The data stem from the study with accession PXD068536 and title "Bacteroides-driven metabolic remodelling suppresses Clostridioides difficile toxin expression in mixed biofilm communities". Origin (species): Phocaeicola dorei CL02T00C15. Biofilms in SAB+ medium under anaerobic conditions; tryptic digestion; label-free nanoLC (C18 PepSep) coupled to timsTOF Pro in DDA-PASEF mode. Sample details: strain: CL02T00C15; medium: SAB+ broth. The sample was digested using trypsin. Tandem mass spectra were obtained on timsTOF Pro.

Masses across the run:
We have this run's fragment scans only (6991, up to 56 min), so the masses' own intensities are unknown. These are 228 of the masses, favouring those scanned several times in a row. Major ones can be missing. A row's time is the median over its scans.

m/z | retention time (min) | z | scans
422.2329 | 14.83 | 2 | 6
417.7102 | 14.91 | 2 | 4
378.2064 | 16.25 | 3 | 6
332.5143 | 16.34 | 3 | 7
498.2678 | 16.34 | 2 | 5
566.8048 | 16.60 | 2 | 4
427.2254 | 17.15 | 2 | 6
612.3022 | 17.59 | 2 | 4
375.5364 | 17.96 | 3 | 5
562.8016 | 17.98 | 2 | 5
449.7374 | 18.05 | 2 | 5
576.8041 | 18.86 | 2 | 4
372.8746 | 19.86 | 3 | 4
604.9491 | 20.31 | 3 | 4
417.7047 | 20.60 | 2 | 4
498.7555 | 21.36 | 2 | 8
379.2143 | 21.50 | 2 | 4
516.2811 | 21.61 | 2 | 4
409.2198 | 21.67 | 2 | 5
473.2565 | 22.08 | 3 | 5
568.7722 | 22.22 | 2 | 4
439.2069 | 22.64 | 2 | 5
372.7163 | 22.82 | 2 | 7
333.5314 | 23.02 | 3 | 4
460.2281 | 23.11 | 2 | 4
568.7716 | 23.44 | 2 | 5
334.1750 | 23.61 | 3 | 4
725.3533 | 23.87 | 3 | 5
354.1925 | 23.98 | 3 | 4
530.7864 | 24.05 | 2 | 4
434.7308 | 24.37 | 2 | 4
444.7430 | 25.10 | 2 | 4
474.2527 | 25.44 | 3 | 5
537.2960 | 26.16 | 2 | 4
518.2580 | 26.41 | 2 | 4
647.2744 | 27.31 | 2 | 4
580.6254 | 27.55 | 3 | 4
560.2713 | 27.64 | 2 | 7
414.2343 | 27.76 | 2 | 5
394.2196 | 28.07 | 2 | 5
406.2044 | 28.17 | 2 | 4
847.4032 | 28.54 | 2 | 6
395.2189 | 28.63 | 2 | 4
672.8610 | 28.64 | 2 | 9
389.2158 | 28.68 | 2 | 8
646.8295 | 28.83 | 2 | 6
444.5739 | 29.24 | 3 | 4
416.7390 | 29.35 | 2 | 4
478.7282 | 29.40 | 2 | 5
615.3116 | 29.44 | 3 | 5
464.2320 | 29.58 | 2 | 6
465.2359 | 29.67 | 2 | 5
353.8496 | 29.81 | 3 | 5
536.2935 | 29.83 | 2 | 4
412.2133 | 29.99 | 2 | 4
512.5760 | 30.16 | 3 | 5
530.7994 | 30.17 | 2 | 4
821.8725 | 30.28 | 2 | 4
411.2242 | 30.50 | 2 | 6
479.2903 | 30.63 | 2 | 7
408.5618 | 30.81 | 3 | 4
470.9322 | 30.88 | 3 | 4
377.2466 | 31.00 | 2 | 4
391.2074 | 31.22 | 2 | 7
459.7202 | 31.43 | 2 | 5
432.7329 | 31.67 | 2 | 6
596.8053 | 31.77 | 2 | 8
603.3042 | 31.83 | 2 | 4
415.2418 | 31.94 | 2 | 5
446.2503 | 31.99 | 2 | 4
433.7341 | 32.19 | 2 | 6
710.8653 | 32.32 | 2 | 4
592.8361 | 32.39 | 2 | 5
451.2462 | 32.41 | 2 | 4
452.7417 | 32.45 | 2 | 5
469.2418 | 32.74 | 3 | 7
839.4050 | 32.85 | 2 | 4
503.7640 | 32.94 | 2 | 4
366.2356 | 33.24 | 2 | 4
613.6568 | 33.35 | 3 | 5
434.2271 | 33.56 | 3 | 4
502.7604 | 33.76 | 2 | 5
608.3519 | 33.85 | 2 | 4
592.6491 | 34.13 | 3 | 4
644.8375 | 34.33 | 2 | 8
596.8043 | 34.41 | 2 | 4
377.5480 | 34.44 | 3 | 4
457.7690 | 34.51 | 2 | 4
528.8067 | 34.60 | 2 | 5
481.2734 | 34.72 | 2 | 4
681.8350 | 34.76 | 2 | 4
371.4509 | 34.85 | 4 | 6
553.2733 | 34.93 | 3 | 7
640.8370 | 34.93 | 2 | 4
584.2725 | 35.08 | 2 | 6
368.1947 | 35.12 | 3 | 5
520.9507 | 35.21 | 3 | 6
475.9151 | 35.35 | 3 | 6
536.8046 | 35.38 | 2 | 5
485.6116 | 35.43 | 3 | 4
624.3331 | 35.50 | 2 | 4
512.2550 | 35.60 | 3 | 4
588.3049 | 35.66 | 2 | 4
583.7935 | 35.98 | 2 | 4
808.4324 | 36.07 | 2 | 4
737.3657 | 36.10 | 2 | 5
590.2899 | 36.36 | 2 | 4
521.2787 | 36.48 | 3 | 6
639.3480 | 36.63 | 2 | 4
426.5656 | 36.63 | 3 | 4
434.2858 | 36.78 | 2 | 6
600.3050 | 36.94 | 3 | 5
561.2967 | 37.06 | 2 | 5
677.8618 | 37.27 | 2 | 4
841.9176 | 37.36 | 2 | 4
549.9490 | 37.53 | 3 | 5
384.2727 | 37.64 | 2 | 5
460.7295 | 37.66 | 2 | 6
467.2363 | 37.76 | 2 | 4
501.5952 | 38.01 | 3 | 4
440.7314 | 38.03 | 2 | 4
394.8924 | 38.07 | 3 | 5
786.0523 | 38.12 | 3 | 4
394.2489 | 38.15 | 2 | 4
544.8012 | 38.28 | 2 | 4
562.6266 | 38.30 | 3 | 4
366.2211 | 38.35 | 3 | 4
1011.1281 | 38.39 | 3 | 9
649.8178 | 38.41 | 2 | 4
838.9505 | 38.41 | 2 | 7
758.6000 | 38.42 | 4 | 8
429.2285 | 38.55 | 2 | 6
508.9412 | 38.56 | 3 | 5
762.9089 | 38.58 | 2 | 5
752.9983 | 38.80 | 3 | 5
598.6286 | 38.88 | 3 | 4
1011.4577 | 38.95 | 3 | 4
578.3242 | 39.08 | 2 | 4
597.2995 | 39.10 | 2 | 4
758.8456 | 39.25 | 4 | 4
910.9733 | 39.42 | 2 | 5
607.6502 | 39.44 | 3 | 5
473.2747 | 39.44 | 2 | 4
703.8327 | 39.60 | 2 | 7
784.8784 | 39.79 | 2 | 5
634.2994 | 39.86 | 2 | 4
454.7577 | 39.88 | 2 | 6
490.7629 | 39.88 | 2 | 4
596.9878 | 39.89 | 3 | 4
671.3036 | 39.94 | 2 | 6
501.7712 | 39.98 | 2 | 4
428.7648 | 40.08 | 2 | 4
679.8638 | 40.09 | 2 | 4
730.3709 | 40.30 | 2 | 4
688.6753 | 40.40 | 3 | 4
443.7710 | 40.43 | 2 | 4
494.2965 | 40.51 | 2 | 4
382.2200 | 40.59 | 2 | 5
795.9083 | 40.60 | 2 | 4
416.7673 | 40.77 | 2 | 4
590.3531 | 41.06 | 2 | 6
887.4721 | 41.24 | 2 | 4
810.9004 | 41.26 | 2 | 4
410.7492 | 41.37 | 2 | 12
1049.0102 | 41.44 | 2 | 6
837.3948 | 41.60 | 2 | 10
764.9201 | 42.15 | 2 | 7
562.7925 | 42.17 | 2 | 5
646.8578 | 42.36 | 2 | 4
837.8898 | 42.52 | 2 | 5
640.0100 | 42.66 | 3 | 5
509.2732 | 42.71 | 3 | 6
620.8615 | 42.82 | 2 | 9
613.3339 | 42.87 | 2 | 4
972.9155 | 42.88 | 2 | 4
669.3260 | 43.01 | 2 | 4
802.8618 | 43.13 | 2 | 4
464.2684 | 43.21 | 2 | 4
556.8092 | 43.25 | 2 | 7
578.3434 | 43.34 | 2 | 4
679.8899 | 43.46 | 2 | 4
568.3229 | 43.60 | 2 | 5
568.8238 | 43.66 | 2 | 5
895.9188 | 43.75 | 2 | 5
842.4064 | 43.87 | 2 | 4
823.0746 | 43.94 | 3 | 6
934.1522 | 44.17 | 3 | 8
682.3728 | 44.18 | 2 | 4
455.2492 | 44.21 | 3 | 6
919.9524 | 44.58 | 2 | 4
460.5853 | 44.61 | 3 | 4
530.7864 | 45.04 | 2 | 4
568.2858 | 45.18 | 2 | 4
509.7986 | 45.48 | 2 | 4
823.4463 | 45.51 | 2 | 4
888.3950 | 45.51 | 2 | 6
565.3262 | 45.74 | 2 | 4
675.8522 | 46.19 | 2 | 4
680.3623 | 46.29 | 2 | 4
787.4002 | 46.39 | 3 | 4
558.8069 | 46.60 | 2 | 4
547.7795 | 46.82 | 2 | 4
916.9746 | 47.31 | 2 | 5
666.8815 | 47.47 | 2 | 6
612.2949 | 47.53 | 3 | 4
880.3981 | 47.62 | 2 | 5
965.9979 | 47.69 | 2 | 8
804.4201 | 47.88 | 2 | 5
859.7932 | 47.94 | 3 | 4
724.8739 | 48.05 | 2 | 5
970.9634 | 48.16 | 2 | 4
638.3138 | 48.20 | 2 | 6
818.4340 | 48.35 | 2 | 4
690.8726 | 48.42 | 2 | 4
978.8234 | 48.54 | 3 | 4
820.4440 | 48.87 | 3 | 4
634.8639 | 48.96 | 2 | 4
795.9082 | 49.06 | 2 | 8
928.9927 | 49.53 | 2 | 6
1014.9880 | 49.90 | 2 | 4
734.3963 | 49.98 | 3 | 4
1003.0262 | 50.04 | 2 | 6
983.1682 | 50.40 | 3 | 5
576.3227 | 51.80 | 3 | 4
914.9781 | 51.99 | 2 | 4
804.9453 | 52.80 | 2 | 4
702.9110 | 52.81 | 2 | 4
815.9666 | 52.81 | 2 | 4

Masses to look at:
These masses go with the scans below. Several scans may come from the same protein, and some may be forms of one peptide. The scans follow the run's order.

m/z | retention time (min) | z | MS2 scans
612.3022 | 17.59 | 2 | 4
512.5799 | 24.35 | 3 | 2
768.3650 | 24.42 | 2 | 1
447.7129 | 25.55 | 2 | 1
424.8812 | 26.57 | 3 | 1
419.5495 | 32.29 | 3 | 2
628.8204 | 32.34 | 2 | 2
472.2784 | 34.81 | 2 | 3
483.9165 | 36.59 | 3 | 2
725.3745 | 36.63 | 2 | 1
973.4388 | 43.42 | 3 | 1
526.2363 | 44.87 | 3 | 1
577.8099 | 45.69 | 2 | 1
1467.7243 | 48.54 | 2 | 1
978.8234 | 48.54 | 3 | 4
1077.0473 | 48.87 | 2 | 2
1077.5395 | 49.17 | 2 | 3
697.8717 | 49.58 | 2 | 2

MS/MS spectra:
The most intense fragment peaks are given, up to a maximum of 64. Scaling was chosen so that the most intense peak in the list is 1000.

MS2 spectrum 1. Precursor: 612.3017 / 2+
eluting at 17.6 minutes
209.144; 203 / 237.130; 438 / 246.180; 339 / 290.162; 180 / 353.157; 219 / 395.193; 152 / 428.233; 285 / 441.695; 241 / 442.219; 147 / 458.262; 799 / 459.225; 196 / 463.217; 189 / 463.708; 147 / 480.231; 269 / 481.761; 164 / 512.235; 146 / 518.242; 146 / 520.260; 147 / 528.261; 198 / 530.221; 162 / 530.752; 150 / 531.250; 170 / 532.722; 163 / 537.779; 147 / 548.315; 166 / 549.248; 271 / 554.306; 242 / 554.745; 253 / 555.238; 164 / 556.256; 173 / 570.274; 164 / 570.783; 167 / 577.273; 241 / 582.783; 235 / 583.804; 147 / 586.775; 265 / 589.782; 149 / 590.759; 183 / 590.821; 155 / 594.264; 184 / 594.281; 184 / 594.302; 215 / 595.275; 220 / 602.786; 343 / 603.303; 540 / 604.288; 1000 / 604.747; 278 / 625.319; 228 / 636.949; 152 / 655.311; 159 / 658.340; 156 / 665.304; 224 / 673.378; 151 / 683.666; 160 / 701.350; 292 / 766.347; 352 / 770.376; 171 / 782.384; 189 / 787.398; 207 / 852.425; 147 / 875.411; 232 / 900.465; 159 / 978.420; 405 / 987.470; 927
First choice: HVAENNTPDVK - very high, 99%
Source protein: Deoxyribose-phosphate aldolase (deoC, A0A5C6LEJ6)
Marked peaks:
y2: 246.180
y4: 458.262
y7: 787.398
y9: 987.470
b2: 237.130
b6: 665.304
b7: 766.347
b9: 978.420
y7-NH3: 770.376
b3-H2O: 290.162
a2: 209.144
prec-H2O++: 603.303

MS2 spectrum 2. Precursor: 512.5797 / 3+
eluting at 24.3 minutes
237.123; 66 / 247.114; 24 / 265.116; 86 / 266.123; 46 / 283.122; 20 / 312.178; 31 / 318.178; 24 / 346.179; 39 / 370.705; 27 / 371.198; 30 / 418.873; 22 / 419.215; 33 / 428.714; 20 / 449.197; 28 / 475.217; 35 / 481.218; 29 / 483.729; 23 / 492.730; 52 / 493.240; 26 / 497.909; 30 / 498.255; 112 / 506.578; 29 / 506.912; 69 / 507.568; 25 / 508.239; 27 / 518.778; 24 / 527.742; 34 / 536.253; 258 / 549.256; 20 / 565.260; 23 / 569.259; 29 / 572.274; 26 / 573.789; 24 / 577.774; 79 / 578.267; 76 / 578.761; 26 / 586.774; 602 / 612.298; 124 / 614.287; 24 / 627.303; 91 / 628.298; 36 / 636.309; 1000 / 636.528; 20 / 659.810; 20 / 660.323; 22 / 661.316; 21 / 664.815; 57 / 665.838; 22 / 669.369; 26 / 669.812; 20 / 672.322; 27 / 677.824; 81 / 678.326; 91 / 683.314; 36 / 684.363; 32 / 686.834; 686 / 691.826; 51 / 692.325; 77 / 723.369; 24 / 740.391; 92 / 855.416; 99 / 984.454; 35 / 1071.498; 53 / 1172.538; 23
First choice: YTVTSEDKNWHR - very high, 99%
Source protein: PCMD domain-containing protein (RVH45_19965, A0AAE4LX53)
Marked peaks:
y2: 312.178
y3: 498.255
y4: 612.298
y5: 740.391
y5++: 370.705
y6: 855.416
y7: 984.454
y7++: 492.730
y8: 1071.498
y8++: 536.253
y9: 1172.538
y9++: 586.774
y10++: 636.309
y11++: 686.834
b2: 265.116
y5-NH3: 723.369
y6-H2O++: 419.215
y7-H2O++: 483.729
y8-NH3++: 527.742
y9-H2O++: 577.774
y9-NH3++: 578.267
y10-H2O++: 627.303
y11-H2O++: 677.824
y11-NH3++: 678.326
b3-H2O: 346.179
a2: 237.123
prec-H2O+++: 506.578
prec-NH3+++: 506.912

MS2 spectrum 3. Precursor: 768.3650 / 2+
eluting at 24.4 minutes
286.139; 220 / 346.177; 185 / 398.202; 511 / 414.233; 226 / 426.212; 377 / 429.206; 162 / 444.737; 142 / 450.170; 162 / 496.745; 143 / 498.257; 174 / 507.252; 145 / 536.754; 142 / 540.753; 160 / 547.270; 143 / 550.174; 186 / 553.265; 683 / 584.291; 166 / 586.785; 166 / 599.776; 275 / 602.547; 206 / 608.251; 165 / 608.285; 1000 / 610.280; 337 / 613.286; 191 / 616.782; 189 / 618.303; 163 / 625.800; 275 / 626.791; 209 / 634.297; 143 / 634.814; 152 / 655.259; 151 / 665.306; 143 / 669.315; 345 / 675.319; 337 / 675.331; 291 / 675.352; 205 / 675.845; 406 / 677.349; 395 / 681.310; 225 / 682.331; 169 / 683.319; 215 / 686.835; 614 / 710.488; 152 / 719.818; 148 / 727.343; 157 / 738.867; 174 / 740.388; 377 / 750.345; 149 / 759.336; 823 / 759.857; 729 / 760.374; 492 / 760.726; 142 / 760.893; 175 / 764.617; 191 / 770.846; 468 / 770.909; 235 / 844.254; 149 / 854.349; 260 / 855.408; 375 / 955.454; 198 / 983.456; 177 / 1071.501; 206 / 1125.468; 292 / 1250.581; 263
The same neutral mass as scan 2, in a different charge state and at about the same time. Shared peaks include that scan's y3, y5, y6, y8, y9++ and y11++.
First choice: YTVTSEDKNWHR - very high, 99%
Source protein: PCMD domain-containing protein (RVH45_19965, A0AAE4LX53)
Marked peaks:
y3: 498.257
y5: 740.388
y6: 855.408
y8: 1071.501
y9++: 586.785
y11++: 686.835
b6: 681.310
b3-H2O: 346.177
prec-NH3++: 759.857

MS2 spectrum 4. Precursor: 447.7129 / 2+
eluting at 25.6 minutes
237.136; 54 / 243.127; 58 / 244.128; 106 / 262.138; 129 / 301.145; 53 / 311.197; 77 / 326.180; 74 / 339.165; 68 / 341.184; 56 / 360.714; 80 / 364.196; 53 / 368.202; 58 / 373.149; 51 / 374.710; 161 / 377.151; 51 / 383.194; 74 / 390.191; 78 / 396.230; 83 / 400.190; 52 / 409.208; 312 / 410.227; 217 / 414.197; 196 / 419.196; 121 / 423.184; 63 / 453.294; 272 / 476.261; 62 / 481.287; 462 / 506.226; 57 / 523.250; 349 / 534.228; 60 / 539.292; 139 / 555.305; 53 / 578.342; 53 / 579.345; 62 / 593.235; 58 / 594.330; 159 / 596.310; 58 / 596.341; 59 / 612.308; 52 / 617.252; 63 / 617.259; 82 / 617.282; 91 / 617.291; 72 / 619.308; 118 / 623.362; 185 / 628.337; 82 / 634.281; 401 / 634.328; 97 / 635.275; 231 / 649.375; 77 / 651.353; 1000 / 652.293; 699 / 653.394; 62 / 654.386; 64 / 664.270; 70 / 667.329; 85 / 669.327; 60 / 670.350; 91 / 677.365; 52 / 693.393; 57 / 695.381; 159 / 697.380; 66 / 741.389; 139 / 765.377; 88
First choice: EIENFDK - high, 95%
Source protein: Thiol:disulfide interchange protein (FSA04_21860, A0A5C6KT68)
Marked peaks:
y2: 262.138
y3: 409.208
y4: 523.250
y5: 652.293
y6: 765.377
y6++: 383.194
y2-H2O: 244.128
y4-NH3: 506.226
y5-H2O: 634.281

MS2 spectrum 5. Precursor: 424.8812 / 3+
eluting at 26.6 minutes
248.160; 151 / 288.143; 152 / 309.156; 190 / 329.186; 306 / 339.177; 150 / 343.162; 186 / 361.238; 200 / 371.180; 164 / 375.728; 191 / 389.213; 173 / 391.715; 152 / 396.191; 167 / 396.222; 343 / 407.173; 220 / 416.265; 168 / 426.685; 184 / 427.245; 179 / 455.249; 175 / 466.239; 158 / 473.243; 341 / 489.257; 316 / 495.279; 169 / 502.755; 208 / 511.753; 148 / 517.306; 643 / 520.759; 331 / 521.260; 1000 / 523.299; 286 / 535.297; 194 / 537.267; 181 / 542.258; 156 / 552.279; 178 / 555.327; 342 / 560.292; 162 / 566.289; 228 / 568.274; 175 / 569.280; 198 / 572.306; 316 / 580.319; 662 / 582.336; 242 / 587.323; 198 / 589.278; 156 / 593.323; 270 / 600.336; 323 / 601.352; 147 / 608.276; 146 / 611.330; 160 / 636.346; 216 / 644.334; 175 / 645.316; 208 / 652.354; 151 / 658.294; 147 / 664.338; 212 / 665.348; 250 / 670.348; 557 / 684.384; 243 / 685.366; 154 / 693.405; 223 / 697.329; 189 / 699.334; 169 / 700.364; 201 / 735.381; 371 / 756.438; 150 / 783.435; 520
First choice: DVQM[Oxidation]LDGHITK - very high, 99%
Source protein: PCMD domain-containing protein (RVH45_19965, A0AAE4LX53)
Marked peaks:
y2: 248.160
y3: 361.238
y5: 555.327
y6: 670.348
y7: 783.435
b3: 343.162
y9-H2O++: 520.759
y9-NH3++: 521.260

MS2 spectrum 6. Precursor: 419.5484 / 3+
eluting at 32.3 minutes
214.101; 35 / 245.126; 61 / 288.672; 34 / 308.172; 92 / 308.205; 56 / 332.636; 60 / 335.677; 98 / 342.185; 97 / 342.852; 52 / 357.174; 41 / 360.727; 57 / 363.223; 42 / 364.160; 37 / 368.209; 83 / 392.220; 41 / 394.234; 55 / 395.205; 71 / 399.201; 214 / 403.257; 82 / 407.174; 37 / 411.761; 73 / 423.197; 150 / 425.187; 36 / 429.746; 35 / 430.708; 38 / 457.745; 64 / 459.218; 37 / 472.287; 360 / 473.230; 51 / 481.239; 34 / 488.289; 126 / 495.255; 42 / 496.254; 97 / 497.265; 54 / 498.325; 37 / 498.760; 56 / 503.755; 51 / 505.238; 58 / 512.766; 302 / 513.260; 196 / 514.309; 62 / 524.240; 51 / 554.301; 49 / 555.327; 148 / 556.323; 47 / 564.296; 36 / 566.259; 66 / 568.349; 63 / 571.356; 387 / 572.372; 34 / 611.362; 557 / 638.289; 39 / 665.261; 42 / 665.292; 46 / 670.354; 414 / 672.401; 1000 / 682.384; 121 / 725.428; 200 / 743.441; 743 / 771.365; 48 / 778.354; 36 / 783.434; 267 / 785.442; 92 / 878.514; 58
Against scan 5, the neutral mass is about 16.00 Da lighter. Shared peaks include scan 5's y5, y6 and y7.
First choice: DVQMLDGHITK - very high, 99%
Source protein: PCMD domain-containing protein (RVH45_19965, A0AAE4LX53)
Marked peaks:
y5: 555.327
y6: 670.354
y6++: 335.677
y7: 783.434
y7++: 392.220
y8++: 457.745
b9++: 505.238
y9-H2O++: 512.766
y9-NH3++: 513.260
GHI internal: 308.172
LDGH internal: 423.197

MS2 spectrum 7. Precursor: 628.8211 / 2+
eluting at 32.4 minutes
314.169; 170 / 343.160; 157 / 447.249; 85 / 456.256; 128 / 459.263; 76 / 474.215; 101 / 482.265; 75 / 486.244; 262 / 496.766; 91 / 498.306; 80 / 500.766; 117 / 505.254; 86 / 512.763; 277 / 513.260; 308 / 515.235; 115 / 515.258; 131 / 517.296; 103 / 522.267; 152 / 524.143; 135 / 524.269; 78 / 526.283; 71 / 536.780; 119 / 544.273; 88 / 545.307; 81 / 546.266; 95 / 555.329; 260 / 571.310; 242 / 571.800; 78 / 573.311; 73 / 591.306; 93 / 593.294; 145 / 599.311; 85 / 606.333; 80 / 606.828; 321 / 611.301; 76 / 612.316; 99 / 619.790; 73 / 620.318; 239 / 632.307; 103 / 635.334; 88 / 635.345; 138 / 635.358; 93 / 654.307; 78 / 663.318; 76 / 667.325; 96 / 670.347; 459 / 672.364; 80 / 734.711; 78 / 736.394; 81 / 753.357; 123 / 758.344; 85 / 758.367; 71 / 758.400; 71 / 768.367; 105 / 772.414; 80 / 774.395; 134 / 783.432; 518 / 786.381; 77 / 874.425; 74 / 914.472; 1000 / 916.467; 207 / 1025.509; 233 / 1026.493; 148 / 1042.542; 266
Same neutral mass as scan 6, at another charge and at about the same time. The peaks in common include scan 6's y5, y6 and y7.
First choice: DVQMLDGHITK - very high, 99%
Source protein: PCMD domain-containing protein (RVH45_19965, A0AAE4LX53)
Marked peaks:
y4: 498.306
y5: 555.329
y6: 670.347
y7: 783.432
y8: 914.472
y9: 1042.542
y10++: 571.310
b3: 343.160
y9-NH3: 1025.509
y9-H2O++: 512.763
y9-NH3++: 513.260
prec-NH3++: 620.318

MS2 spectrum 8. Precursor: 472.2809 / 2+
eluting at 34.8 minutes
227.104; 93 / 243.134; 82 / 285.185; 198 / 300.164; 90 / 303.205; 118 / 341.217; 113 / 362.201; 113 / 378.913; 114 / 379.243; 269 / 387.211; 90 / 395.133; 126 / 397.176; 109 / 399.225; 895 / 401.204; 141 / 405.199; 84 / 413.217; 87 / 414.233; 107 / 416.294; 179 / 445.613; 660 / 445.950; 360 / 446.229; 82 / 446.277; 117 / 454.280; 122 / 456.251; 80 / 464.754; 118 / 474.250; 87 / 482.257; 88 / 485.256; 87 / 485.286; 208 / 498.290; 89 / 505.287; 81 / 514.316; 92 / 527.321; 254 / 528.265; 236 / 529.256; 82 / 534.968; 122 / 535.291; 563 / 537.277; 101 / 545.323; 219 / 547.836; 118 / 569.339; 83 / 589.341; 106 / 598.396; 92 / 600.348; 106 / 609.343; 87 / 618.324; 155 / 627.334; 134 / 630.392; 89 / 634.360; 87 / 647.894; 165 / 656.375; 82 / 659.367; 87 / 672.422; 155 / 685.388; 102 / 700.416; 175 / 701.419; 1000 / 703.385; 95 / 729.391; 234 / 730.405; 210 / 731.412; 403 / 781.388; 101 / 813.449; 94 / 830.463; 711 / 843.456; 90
First choice: IEGVELVGK - high, 90%
Source protein: Thiol:disulfide interchange protein (FSA04_21860, A0A5C6KT68)
Marked peaks:
y3: 303.205
y4: 416.294
y5: 545.323
y7: 701.419
y8: 830.463
b2: 243.134
b4: 399.225
b5: 528.265
y5-H2O: 527.321
y8-NH3: 813.449

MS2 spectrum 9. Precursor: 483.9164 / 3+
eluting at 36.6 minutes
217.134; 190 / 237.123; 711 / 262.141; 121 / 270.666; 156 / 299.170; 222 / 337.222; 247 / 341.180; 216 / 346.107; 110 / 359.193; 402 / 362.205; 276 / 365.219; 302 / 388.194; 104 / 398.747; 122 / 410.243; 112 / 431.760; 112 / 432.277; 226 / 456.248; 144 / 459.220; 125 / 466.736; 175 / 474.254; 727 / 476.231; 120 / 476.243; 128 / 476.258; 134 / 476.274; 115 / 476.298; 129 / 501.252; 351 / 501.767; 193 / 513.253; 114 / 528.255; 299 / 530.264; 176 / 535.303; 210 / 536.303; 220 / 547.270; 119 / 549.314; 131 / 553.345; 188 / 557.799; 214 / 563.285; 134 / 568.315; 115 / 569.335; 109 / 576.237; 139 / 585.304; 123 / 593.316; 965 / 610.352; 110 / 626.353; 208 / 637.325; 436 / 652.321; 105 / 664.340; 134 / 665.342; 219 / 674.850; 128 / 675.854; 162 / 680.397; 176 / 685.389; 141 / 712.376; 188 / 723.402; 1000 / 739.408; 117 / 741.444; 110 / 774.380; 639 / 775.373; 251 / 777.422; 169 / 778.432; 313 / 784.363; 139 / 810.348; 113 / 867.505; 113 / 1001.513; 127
First choice: TYAINIHYPETK - very high, 99%
Source protein: PCMD domain-containing protein (RVH45_19965, A0AAE4LX53)
Marked peaks:
y4: 474.254
y5: 637.325
y6: 774.380
y8: 1001.513
y8++: 501.252
y9++: 557.799
y10++: 593.316
y11++: 674.850
b5: 563.285
b11++: 652.321
y3-H2O: 359.193
y4-H2O: 456.248
a2: 237.123
AIN internal: 299.170
NIHY internal: 528.255

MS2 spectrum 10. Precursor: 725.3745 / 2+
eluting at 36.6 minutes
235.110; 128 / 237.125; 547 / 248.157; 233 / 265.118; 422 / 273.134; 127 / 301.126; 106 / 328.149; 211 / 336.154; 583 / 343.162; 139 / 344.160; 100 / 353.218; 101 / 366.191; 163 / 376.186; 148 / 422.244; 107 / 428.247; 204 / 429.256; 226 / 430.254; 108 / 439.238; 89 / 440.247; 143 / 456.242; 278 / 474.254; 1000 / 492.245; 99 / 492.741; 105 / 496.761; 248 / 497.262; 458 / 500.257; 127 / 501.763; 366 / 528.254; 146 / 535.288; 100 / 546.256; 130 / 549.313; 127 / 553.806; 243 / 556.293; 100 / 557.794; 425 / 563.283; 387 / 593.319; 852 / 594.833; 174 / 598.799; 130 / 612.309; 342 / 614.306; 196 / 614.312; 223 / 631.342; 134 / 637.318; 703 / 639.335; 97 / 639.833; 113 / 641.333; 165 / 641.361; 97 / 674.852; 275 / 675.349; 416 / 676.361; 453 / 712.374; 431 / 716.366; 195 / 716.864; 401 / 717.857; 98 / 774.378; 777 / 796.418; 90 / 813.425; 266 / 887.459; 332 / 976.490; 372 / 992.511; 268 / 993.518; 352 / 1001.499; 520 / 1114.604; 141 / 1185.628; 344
The same neutral mass as scan 9, at another charge and at about the same time. Recurring here: scan 9's b5, y4, y5, y6, y8, y9++, y10++ and y11++.
First choice: TYAINIHYPETK - very high, 99%
Source protein: PCMD domain-containing protein (RVH45_19965, A0AAE4LX53)
Marked peaks:
y2: 248.157
y4: 474.254
y5: 637.318
y6: 774.378
y7: 887.459
y8: 1001.499
y9: 1114.604
y9++: 557.794
y10: 1185.628
y10++: 593.319
y11++: 674.852
b2: 265.118
b3: 336.154
b5: 563.283
b6: 676.361
b7: 813.425
b8: 976.490
y4-H2O: 456.242
y8-H2O++: 492.245
y8-NH3++: 492.741
b5-NH3: 546.256
a2: 237.125
a5: 535.288
prec-H2O++: 716.366
prec-NH3++: 716.864
YA internal: 235.110
HY-CO internal: 273.134
HY internal: 301.126
PET internal: 328.149
NIHY internal: 528.254
y11++ isotope: 675.349

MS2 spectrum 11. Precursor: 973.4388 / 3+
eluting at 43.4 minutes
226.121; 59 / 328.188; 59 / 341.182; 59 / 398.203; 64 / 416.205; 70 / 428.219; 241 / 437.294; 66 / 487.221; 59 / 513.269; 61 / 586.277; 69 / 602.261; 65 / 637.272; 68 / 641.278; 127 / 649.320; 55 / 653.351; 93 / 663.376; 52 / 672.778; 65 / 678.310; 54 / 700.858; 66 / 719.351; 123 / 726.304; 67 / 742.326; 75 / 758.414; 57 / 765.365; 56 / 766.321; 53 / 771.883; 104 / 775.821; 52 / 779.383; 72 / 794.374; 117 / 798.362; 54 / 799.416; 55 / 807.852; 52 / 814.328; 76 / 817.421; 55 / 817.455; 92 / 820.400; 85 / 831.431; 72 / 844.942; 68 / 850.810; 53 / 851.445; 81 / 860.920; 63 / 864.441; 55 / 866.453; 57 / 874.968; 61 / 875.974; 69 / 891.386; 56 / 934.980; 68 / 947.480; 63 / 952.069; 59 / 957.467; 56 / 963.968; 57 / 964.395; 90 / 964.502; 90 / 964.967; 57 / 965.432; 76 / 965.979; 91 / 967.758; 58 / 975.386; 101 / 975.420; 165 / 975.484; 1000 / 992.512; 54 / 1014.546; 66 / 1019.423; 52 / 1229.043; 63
First choice: NNYEHENMVAAAVITDTHETSEWTR - low, 60%
Source protein: PCMD domain-containing protein (RVH45_19965, A0AAE4LX53), if the peptide is right
Marked peaks:
y5: 678.310
y6: 779.383
b11++: 637.272
b12++: 672.778
b22++: 1229.043
y7-NH3: 891.386
y17-H2O++: 934.980
b15-H2O++: 820.400
prec-NH3+++: 967.758

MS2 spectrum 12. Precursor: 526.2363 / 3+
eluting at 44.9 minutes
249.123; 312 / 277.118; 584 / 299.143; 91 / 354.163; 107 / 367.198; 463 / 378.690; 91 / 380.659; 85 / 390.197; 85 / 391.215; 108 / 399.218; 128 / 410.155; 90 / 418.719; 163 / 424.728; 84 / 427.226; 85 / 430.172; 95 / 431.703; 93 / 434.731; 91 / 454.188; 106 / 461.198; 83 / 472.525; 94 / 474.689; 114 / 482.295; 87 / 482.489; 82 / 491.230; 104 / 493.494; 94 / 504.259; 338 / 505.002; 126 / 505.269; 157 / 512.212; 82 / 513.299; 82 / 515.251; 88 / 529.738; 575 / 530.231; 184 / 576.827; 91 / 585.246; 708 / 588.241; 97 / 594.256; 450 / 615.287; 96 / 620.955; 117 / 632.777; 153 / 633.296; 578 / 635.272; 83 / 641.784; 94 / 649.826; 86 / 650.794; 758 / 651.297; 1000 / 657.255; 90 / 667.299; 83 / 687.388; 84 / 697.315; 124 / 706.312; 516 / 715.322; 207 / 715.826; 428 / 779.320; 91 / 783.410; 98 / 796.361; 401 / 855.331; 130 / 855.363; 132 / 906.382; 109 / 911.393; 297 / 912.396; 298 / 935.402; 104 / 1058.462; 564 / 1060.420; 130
First choice: FELEFDYEHYGK - very high, 99%
Source protein: PCMD domain-containing protein (RVH45_19965, A0AAE4LX53)
Marked peaks:
y3: 367.198
y4: 504.259
y5: 633.296
y6: 796.361
y7: 911.393
y8: 1058.462
y8++: 529.738
y9++: 594.256
y10++: 650.794
y11++: 715.322
b2: 277.118
b3: 390.197
y5-H2O: 615.287
y9-H2O++: 585.246
y10-H2O++: 641.784
y11-H2O++: 706.312
a2: 249.123
YEH internal: 430.172
y10++ isotope: 651.297
y7 isotope: 912.396

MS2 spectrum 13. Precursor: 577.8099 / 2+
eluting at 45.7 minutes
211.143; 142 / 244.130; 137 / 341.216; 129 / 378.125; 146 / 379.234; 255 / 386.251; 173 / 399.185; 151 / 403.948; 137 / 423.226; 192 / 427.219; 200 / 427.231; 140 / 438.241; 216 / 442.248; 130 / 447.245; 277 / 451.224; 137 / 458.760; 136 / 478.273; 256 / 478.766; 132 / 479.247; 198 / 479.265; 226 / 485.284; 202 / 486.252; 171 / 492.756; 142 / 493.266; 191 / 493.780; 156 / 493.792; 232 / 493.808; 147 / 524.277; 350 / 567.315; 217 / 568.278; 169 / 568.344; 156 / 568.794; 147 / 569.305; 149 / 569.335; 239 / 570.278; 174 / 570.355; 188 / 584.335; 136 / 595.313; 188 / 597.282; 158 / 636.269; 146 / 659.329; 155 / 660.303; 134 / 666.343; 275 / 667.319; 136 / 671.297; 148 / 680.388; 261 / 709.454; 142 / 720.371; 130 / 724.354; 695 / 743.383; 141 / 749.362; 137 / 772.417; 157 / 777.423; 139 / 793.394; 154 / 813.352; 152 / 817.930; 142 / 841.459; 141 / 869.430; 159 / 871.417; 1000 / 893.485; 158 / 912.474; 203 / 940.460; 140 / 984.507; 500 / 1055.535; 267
First choice: VALFEATFEK - very high, 99%
Source protein: Membrane protein (CE91St7_05140, A0A076J2B8)
Marked peaks:
y3: 423.226
y4: 524.277
y5: 595.313
y6: 724.354
y7: 871.417
y8: 984.507
y8++: 492.756
y9: 1055.535
prec-H2O++: 568.794
prec-NH3++: 569.305

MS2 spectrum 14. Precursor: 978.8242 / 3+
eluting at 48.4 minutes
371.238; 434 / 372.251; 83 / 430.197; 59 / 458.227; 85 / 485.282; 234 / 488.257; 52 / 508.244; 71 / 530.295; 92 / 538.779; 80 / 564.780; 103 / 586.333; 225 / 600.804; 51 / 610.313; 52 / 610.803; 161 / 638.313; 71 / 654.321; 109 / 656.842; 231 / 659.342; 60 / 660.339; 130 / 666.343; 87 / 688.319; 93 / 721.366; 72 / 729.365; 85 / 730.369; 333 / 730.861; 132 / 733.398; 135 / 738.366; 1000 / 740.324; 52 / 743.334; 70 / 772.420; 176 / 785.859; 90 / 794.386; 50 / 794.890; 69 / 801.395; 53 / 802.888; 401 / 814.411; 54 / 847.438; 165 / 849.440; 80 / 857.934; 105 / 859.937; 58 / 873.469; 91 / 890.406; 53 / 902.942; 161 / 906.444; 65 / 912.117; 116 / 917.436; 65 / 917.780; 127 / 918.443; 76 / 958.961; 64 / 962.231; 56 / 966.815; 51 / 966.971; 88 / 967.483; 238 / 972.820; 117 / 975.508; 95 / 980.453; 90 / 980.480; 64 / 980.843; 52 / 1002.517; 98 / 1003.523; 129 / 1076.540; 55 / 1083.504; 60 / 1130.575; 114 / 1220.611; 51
First choice: LAPTFELTEGASIEPASGSTQNFTNPVR - very high, 99%
Source protein: PCMD domain-containing protein (RVH45_19965, A0AAE4LX53)
Marked peaks:
y3: 371.238
y4: 485.282
y5: 586.333
y6: 733.398
y7: 847.438
y8: 975.508
y8++: 488.257
y9: 1076.540
y9++: 538.779
y11: 1220.611
y11++: 610.803
y12++: 654.321
y14++: 738.366
y15++: 802.888
y17++: 902.942
y19++: 966.971
b5: 530.295
b6: 659.342
b7: 772.420
b8: 873.469
b9: 1002.517
b11: 1130.575
y14-H2O++: 729.365
y15-NH3++: 794.386
prec-H2O+++: 972.820
y15-NH3++ isotope: 794.890

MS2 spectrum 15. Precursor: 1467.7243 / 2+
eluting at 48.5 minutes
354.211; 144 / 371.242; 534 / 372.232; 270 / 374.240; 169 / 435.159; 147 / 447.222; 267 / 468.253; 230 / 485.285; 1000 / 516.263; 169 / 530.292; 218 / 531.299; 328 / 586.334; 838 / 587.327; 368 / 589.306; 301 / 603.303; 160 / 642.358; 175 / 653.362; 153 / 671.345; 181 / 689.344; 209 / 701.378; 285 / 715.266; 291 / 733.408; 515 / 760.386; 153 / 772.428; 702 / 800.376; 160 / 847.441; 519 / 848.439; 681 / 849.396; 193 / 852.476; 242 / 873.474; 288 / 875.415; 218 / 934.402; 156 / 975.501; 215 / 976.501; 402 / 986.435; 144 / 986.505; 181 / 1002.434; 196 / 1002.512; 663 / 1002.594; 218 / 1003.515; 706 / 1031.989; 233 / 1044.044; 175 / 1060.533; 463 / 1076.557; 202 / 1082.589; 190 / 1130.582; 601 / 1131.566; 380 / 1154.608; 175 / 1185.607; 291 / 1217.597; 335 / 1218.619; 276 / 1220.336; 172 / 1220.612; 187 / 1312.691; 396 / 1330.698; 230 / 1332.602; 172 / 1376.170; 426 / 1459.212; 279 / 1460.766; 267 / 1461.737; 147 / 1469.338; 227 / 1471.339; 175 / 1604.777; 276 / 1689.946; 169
The same neutral mass as scan 14, at another charge and at about the same time. The peaks in common include scan 14's y3, y4, y5, y6, y7, y8, y9 and y11.
First choice: LAPTFELTEGASIEPASGSTQNFTNPVR - very high, 99%
Source protein: PCMD domain-containing protein (RVH45_19965, A0AAE4LX53)
Marked peaks:
y3: 371.242
y4: 485.285
y5: 586.334
y6: 733.408
y7: 847.441
y8: 975.501
y9: 1076.557
y11: 1220.612
y15: 1604.777
b5: 530.292
b7: 772.428
b8: 873.474
b9: 1002.512
b11: 1130.582
b12: 1217.597
b13: 1330.698
y3-NH3: 354.211
y4-NH3: 468.253
b13-H2O: 1312.691
prec-NH3++: 1459.212
b9 isotope: 1003.515

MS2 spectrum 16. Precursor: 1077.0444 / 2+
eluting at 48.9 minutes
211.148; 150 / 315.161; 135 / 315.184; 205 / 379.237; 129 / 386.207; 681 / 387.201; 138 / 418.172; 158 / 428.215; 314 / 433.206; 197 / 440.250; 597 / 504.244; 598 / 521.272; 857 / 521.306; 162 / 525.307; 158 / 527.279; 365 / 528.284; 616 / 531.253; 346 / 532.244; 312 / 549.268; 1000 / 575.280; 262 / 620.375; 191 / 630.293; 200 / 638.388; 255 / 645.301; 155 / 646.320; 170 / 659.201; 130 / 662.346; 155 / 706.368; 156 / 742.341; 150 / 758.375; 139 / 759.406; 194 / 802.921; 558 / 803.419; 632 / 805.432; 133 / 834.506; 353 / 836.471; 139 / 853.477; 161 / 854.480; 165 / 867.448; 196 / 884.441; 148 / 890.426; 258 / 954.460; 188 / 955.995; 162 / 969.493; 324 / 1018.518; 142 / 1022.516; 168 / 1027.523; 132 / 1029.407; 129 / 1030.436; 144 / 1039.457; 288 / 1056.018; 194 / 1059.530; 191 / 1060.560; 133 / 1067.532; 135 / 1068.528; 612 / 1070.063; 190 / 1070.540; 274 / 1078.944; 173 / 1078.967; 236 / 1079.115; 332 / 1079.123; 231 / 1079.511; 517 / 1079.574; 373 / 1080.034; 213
First choice: SLNAYPIYIEVNNGTDLTR - high, 90%
Source protein: PCMD domain-containing protein (RVH45_19965, A0AAE4LX53)
Marked peaks:
y6: 662.346
y8: 890.426
y14++: 802.921
y15++: 884.441
b3: 315.161
b4: 386.207
b5: 549.268
b6: 646.320
b7: 759.406
y7-H2O: 758.375
b5-H2O: 531.253
b5-NH3: 532.244
b9-NH3: 1018.518
a5: 521.272
prec-NH3++: 1068.528
y14++ isotope: 803.419

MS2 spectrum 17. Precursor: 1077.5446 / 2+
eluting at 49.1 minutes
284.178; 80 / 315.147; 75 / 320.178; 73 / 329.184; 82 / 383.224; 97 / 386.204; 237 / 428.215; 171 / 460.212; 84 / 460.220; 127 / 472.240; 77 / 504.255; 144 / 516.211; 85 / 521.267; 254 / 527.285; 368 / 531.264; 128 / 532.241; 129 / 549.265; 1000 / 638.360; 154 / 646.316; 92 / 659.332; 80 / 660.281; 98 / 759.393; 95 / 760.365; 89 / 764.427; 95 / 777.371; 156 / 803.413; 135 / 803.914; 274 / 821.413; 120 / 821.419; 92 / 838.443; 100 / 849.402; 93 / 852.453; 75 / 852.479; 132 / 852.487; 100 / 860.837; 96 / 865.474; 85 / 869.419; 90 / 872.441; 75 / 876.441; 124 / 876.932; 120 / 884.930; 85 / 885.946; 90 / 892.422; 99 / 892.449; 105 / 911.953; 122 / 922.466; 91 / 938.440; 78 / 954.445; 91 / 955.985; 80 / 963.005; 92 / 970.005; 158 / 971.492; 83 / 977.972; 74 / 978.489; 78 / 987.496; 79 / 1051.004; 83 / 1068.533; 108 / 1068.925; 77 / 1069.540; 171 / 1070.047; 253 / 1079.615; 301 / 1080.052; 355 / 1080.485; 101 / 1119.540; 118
First choice: SLNAYPIYIEVNN[Deamidated]GTDLTR - very low, 35%
Source protein: PCMD domain-containing protein (RVH45_19965, A0AAE4LX53), if the peptide is right
Marked peaks:
y7: 777.371
y10: 1119.540
y14++: 803.413
y15++: 884.930
b4: 386.204
b5: 549.265
b6: 646.316
b7: 759.393
b8: 922.466
y15-NH3++: 876.441
y16-NH3++: 911.953
b5-H2O: 531.264
b5-NH3: 532.241
a5: 521.267
prec-H2O++: 1068.533

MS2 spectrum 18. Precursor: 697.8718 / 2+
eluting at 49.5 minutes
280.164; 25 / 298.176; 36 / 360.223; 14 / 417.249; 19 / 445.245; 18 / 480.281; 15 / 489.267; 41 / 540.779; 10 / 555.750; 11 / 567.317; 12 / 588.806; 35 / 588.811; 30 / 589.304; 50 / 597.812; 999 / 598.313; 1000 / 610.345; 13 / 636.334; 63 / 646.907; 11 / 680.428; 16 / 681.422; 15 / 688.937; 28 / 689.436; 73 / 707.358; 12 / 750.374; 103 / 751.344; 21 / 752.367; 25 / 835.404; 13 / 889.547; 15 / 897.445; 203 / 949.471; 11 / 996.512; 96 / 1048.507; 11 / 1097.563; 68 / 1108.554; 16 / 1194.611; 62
First choice: SIPTVFNFENVK - very high, 99%
Source protein: PCMD domain-containing protein (RVH45_19965, A0AAE4LX53)
Marked peaks:
y3: 360.223
y4: 489.267
y5: 636.334
y6: 750.374
y7: 897.445
y8: 996.512
y9: 1097.563
y10: 1194.611
y10++: 597.812
b3: 298.176
y10-H2O++: 588.806
y10-NH3++: 589.304
b3-H2O: 280.164
b5-H2O: 480.281
PTVF internal: 445.245
y10++ isotope: 598.313

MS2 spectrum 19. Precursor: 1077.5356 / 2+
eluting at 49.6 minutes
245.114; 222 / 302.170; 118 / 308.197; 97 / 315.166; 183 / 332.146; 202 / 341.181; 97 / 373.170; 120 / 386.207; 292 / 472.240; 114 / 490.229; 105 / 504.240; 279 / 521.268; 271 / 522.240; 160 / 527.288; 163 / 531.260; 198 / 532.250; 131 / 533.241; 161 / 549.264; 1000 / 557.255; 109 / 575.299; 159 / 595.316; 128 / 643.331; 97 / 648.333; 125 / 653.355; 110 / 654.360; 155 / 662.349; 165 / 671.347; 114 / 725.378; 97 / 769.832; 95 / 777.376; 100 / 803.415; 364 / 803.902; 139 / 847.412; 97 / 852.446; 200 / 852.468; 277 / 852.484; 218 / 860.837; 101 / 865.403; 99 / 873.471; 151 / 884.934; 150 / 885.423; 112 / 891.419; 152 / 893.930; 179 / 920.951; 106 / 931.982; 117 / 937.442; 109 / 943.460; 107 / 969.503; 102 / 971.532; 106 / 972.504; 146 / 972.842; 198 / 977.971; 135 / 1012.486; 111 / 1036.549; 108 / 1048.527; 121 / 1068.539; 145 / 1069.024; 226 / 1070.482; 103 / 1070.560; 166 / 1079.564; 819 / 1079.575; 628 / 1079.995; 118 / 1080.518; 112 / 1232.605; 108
Relative to scan 16, the neutral mass is about 0.98 Da heavier. The peaks in common include scan 16's b3, b4, b5 and y6. Shifted by that mass, divided by the ion's charge: scan 16's y8 to 891.419, y14++ to 803.415, y15++ to 884.934.
First choice: SLNAYPIYIEVNN[Deamidated]GTDLTR - moderate, 75%
Source protein: PCMD domain-containing protein (RVH45_19965, A0AAE4LX53), if the peptide is right
Marked peaks:
y6: 662.349
y7: 777.376
y8: 891.419
y11: 1232.605
y14++: 803.415
y15++: 884.934
b3: 315.166
b4: 386.207
b5: 549.264
b5-H2O: 531.260
b5-NH3: 532.250
prec-H2O++: 1068.539
prec-NH3++: 1069.024

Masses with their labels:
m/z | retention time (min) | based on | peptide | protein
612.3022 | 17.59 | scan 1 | HVAENNTPDVK | deoC
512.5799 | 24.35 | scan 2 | YTVTSEDKNWHR | PCMD domain-containing protein (A0AAE4LX53)
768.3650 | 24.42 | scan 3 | YTVTSEDKNWHR | PCMD domain-containing protein (A0AAE4LX53)
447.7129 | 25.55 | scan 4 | EIENFDK | Thiol:disulfide interchange protein (A0A5C6KT68)
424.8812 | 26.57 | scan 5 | DVQM[Oxidation]LDGHITK | PCMD domain-containing protein (A0AAE4LX53)
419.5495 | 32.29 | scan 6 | DVQMLDGHITK | PCMD domain-containing protein (A0AAE4LX53)
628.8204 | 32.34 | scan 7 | DVQMLDGHITK | PCMD domain-containing protein (A0AAE4LX53)
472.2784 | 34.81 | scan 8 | IEGVELVGK | Thiol:disulfide interchange protein (A0A5C6KT68)
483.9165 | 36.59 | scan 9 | TYAINIHYPETK | PCMD domain-containing protein (A0AAE4LX53)
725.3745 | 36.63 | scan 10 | TYAINIHYPETK | PCMD domain-containing protein (A0AAE4LX53)
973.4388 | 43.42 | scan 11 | NNYEHENMVAAAVITDTHETSEWTR (uncertain) | PCMD domain-containing protein (A0AAE4LX53), if the peptide is right
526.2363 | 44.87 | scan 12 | FELEFDYEHYGK | PCMD domain-containing protein (A0AAE4LX53)
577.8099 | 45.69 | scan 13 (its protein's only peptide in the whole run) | VALFEATFEK | Membrane protein (A0A076J2B8) (rests on one peptide)
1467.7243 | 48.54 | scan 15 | LAPTFELTEGASIEPASGSTQNFTNPVR | PCMD domain-containing protein (A0AAE4LX53)
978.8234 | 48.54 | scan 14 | LAPTFELTEGASIEPASGSTQNFTNPVR | PCMD domain-containing protein (A0AAE4LX53)
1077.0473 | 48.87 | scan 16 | SLNAYPIYIEVNNGTDLTR | PCMD domain-containing protein (A0AAE4LX53)
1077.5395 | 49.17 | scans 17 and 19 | SLNAYPIYIEVNN[Deamidated]GTDLTR (uncertain) | PCMD domain-containing protein (A0AAE4LX53), if the peptide is right
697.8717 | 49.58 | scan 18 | SIPTVFNFENVK | PCMD domain-containing protein (A0AAE4LX53)

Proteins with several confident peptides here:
- Scans 2, 3, 5, 6, 7, 9, 10, 12, 14, 15, 16 and 18: 7 peptides of PCMD domain-containing protein (RVH45_19965, A0AAE4LX53). These scans cover residues 56-138, 292-302 and 328-339 of its 388 residues. Scans 11, 17 and 19 may belong here too.
- Scans 4 and 8: 2 peptides of Thiol:disulfide interchange protein (FSA04_21860, A0A5C6KT68). These scans cover residues 75-83 and 90-96 of its 677 residues.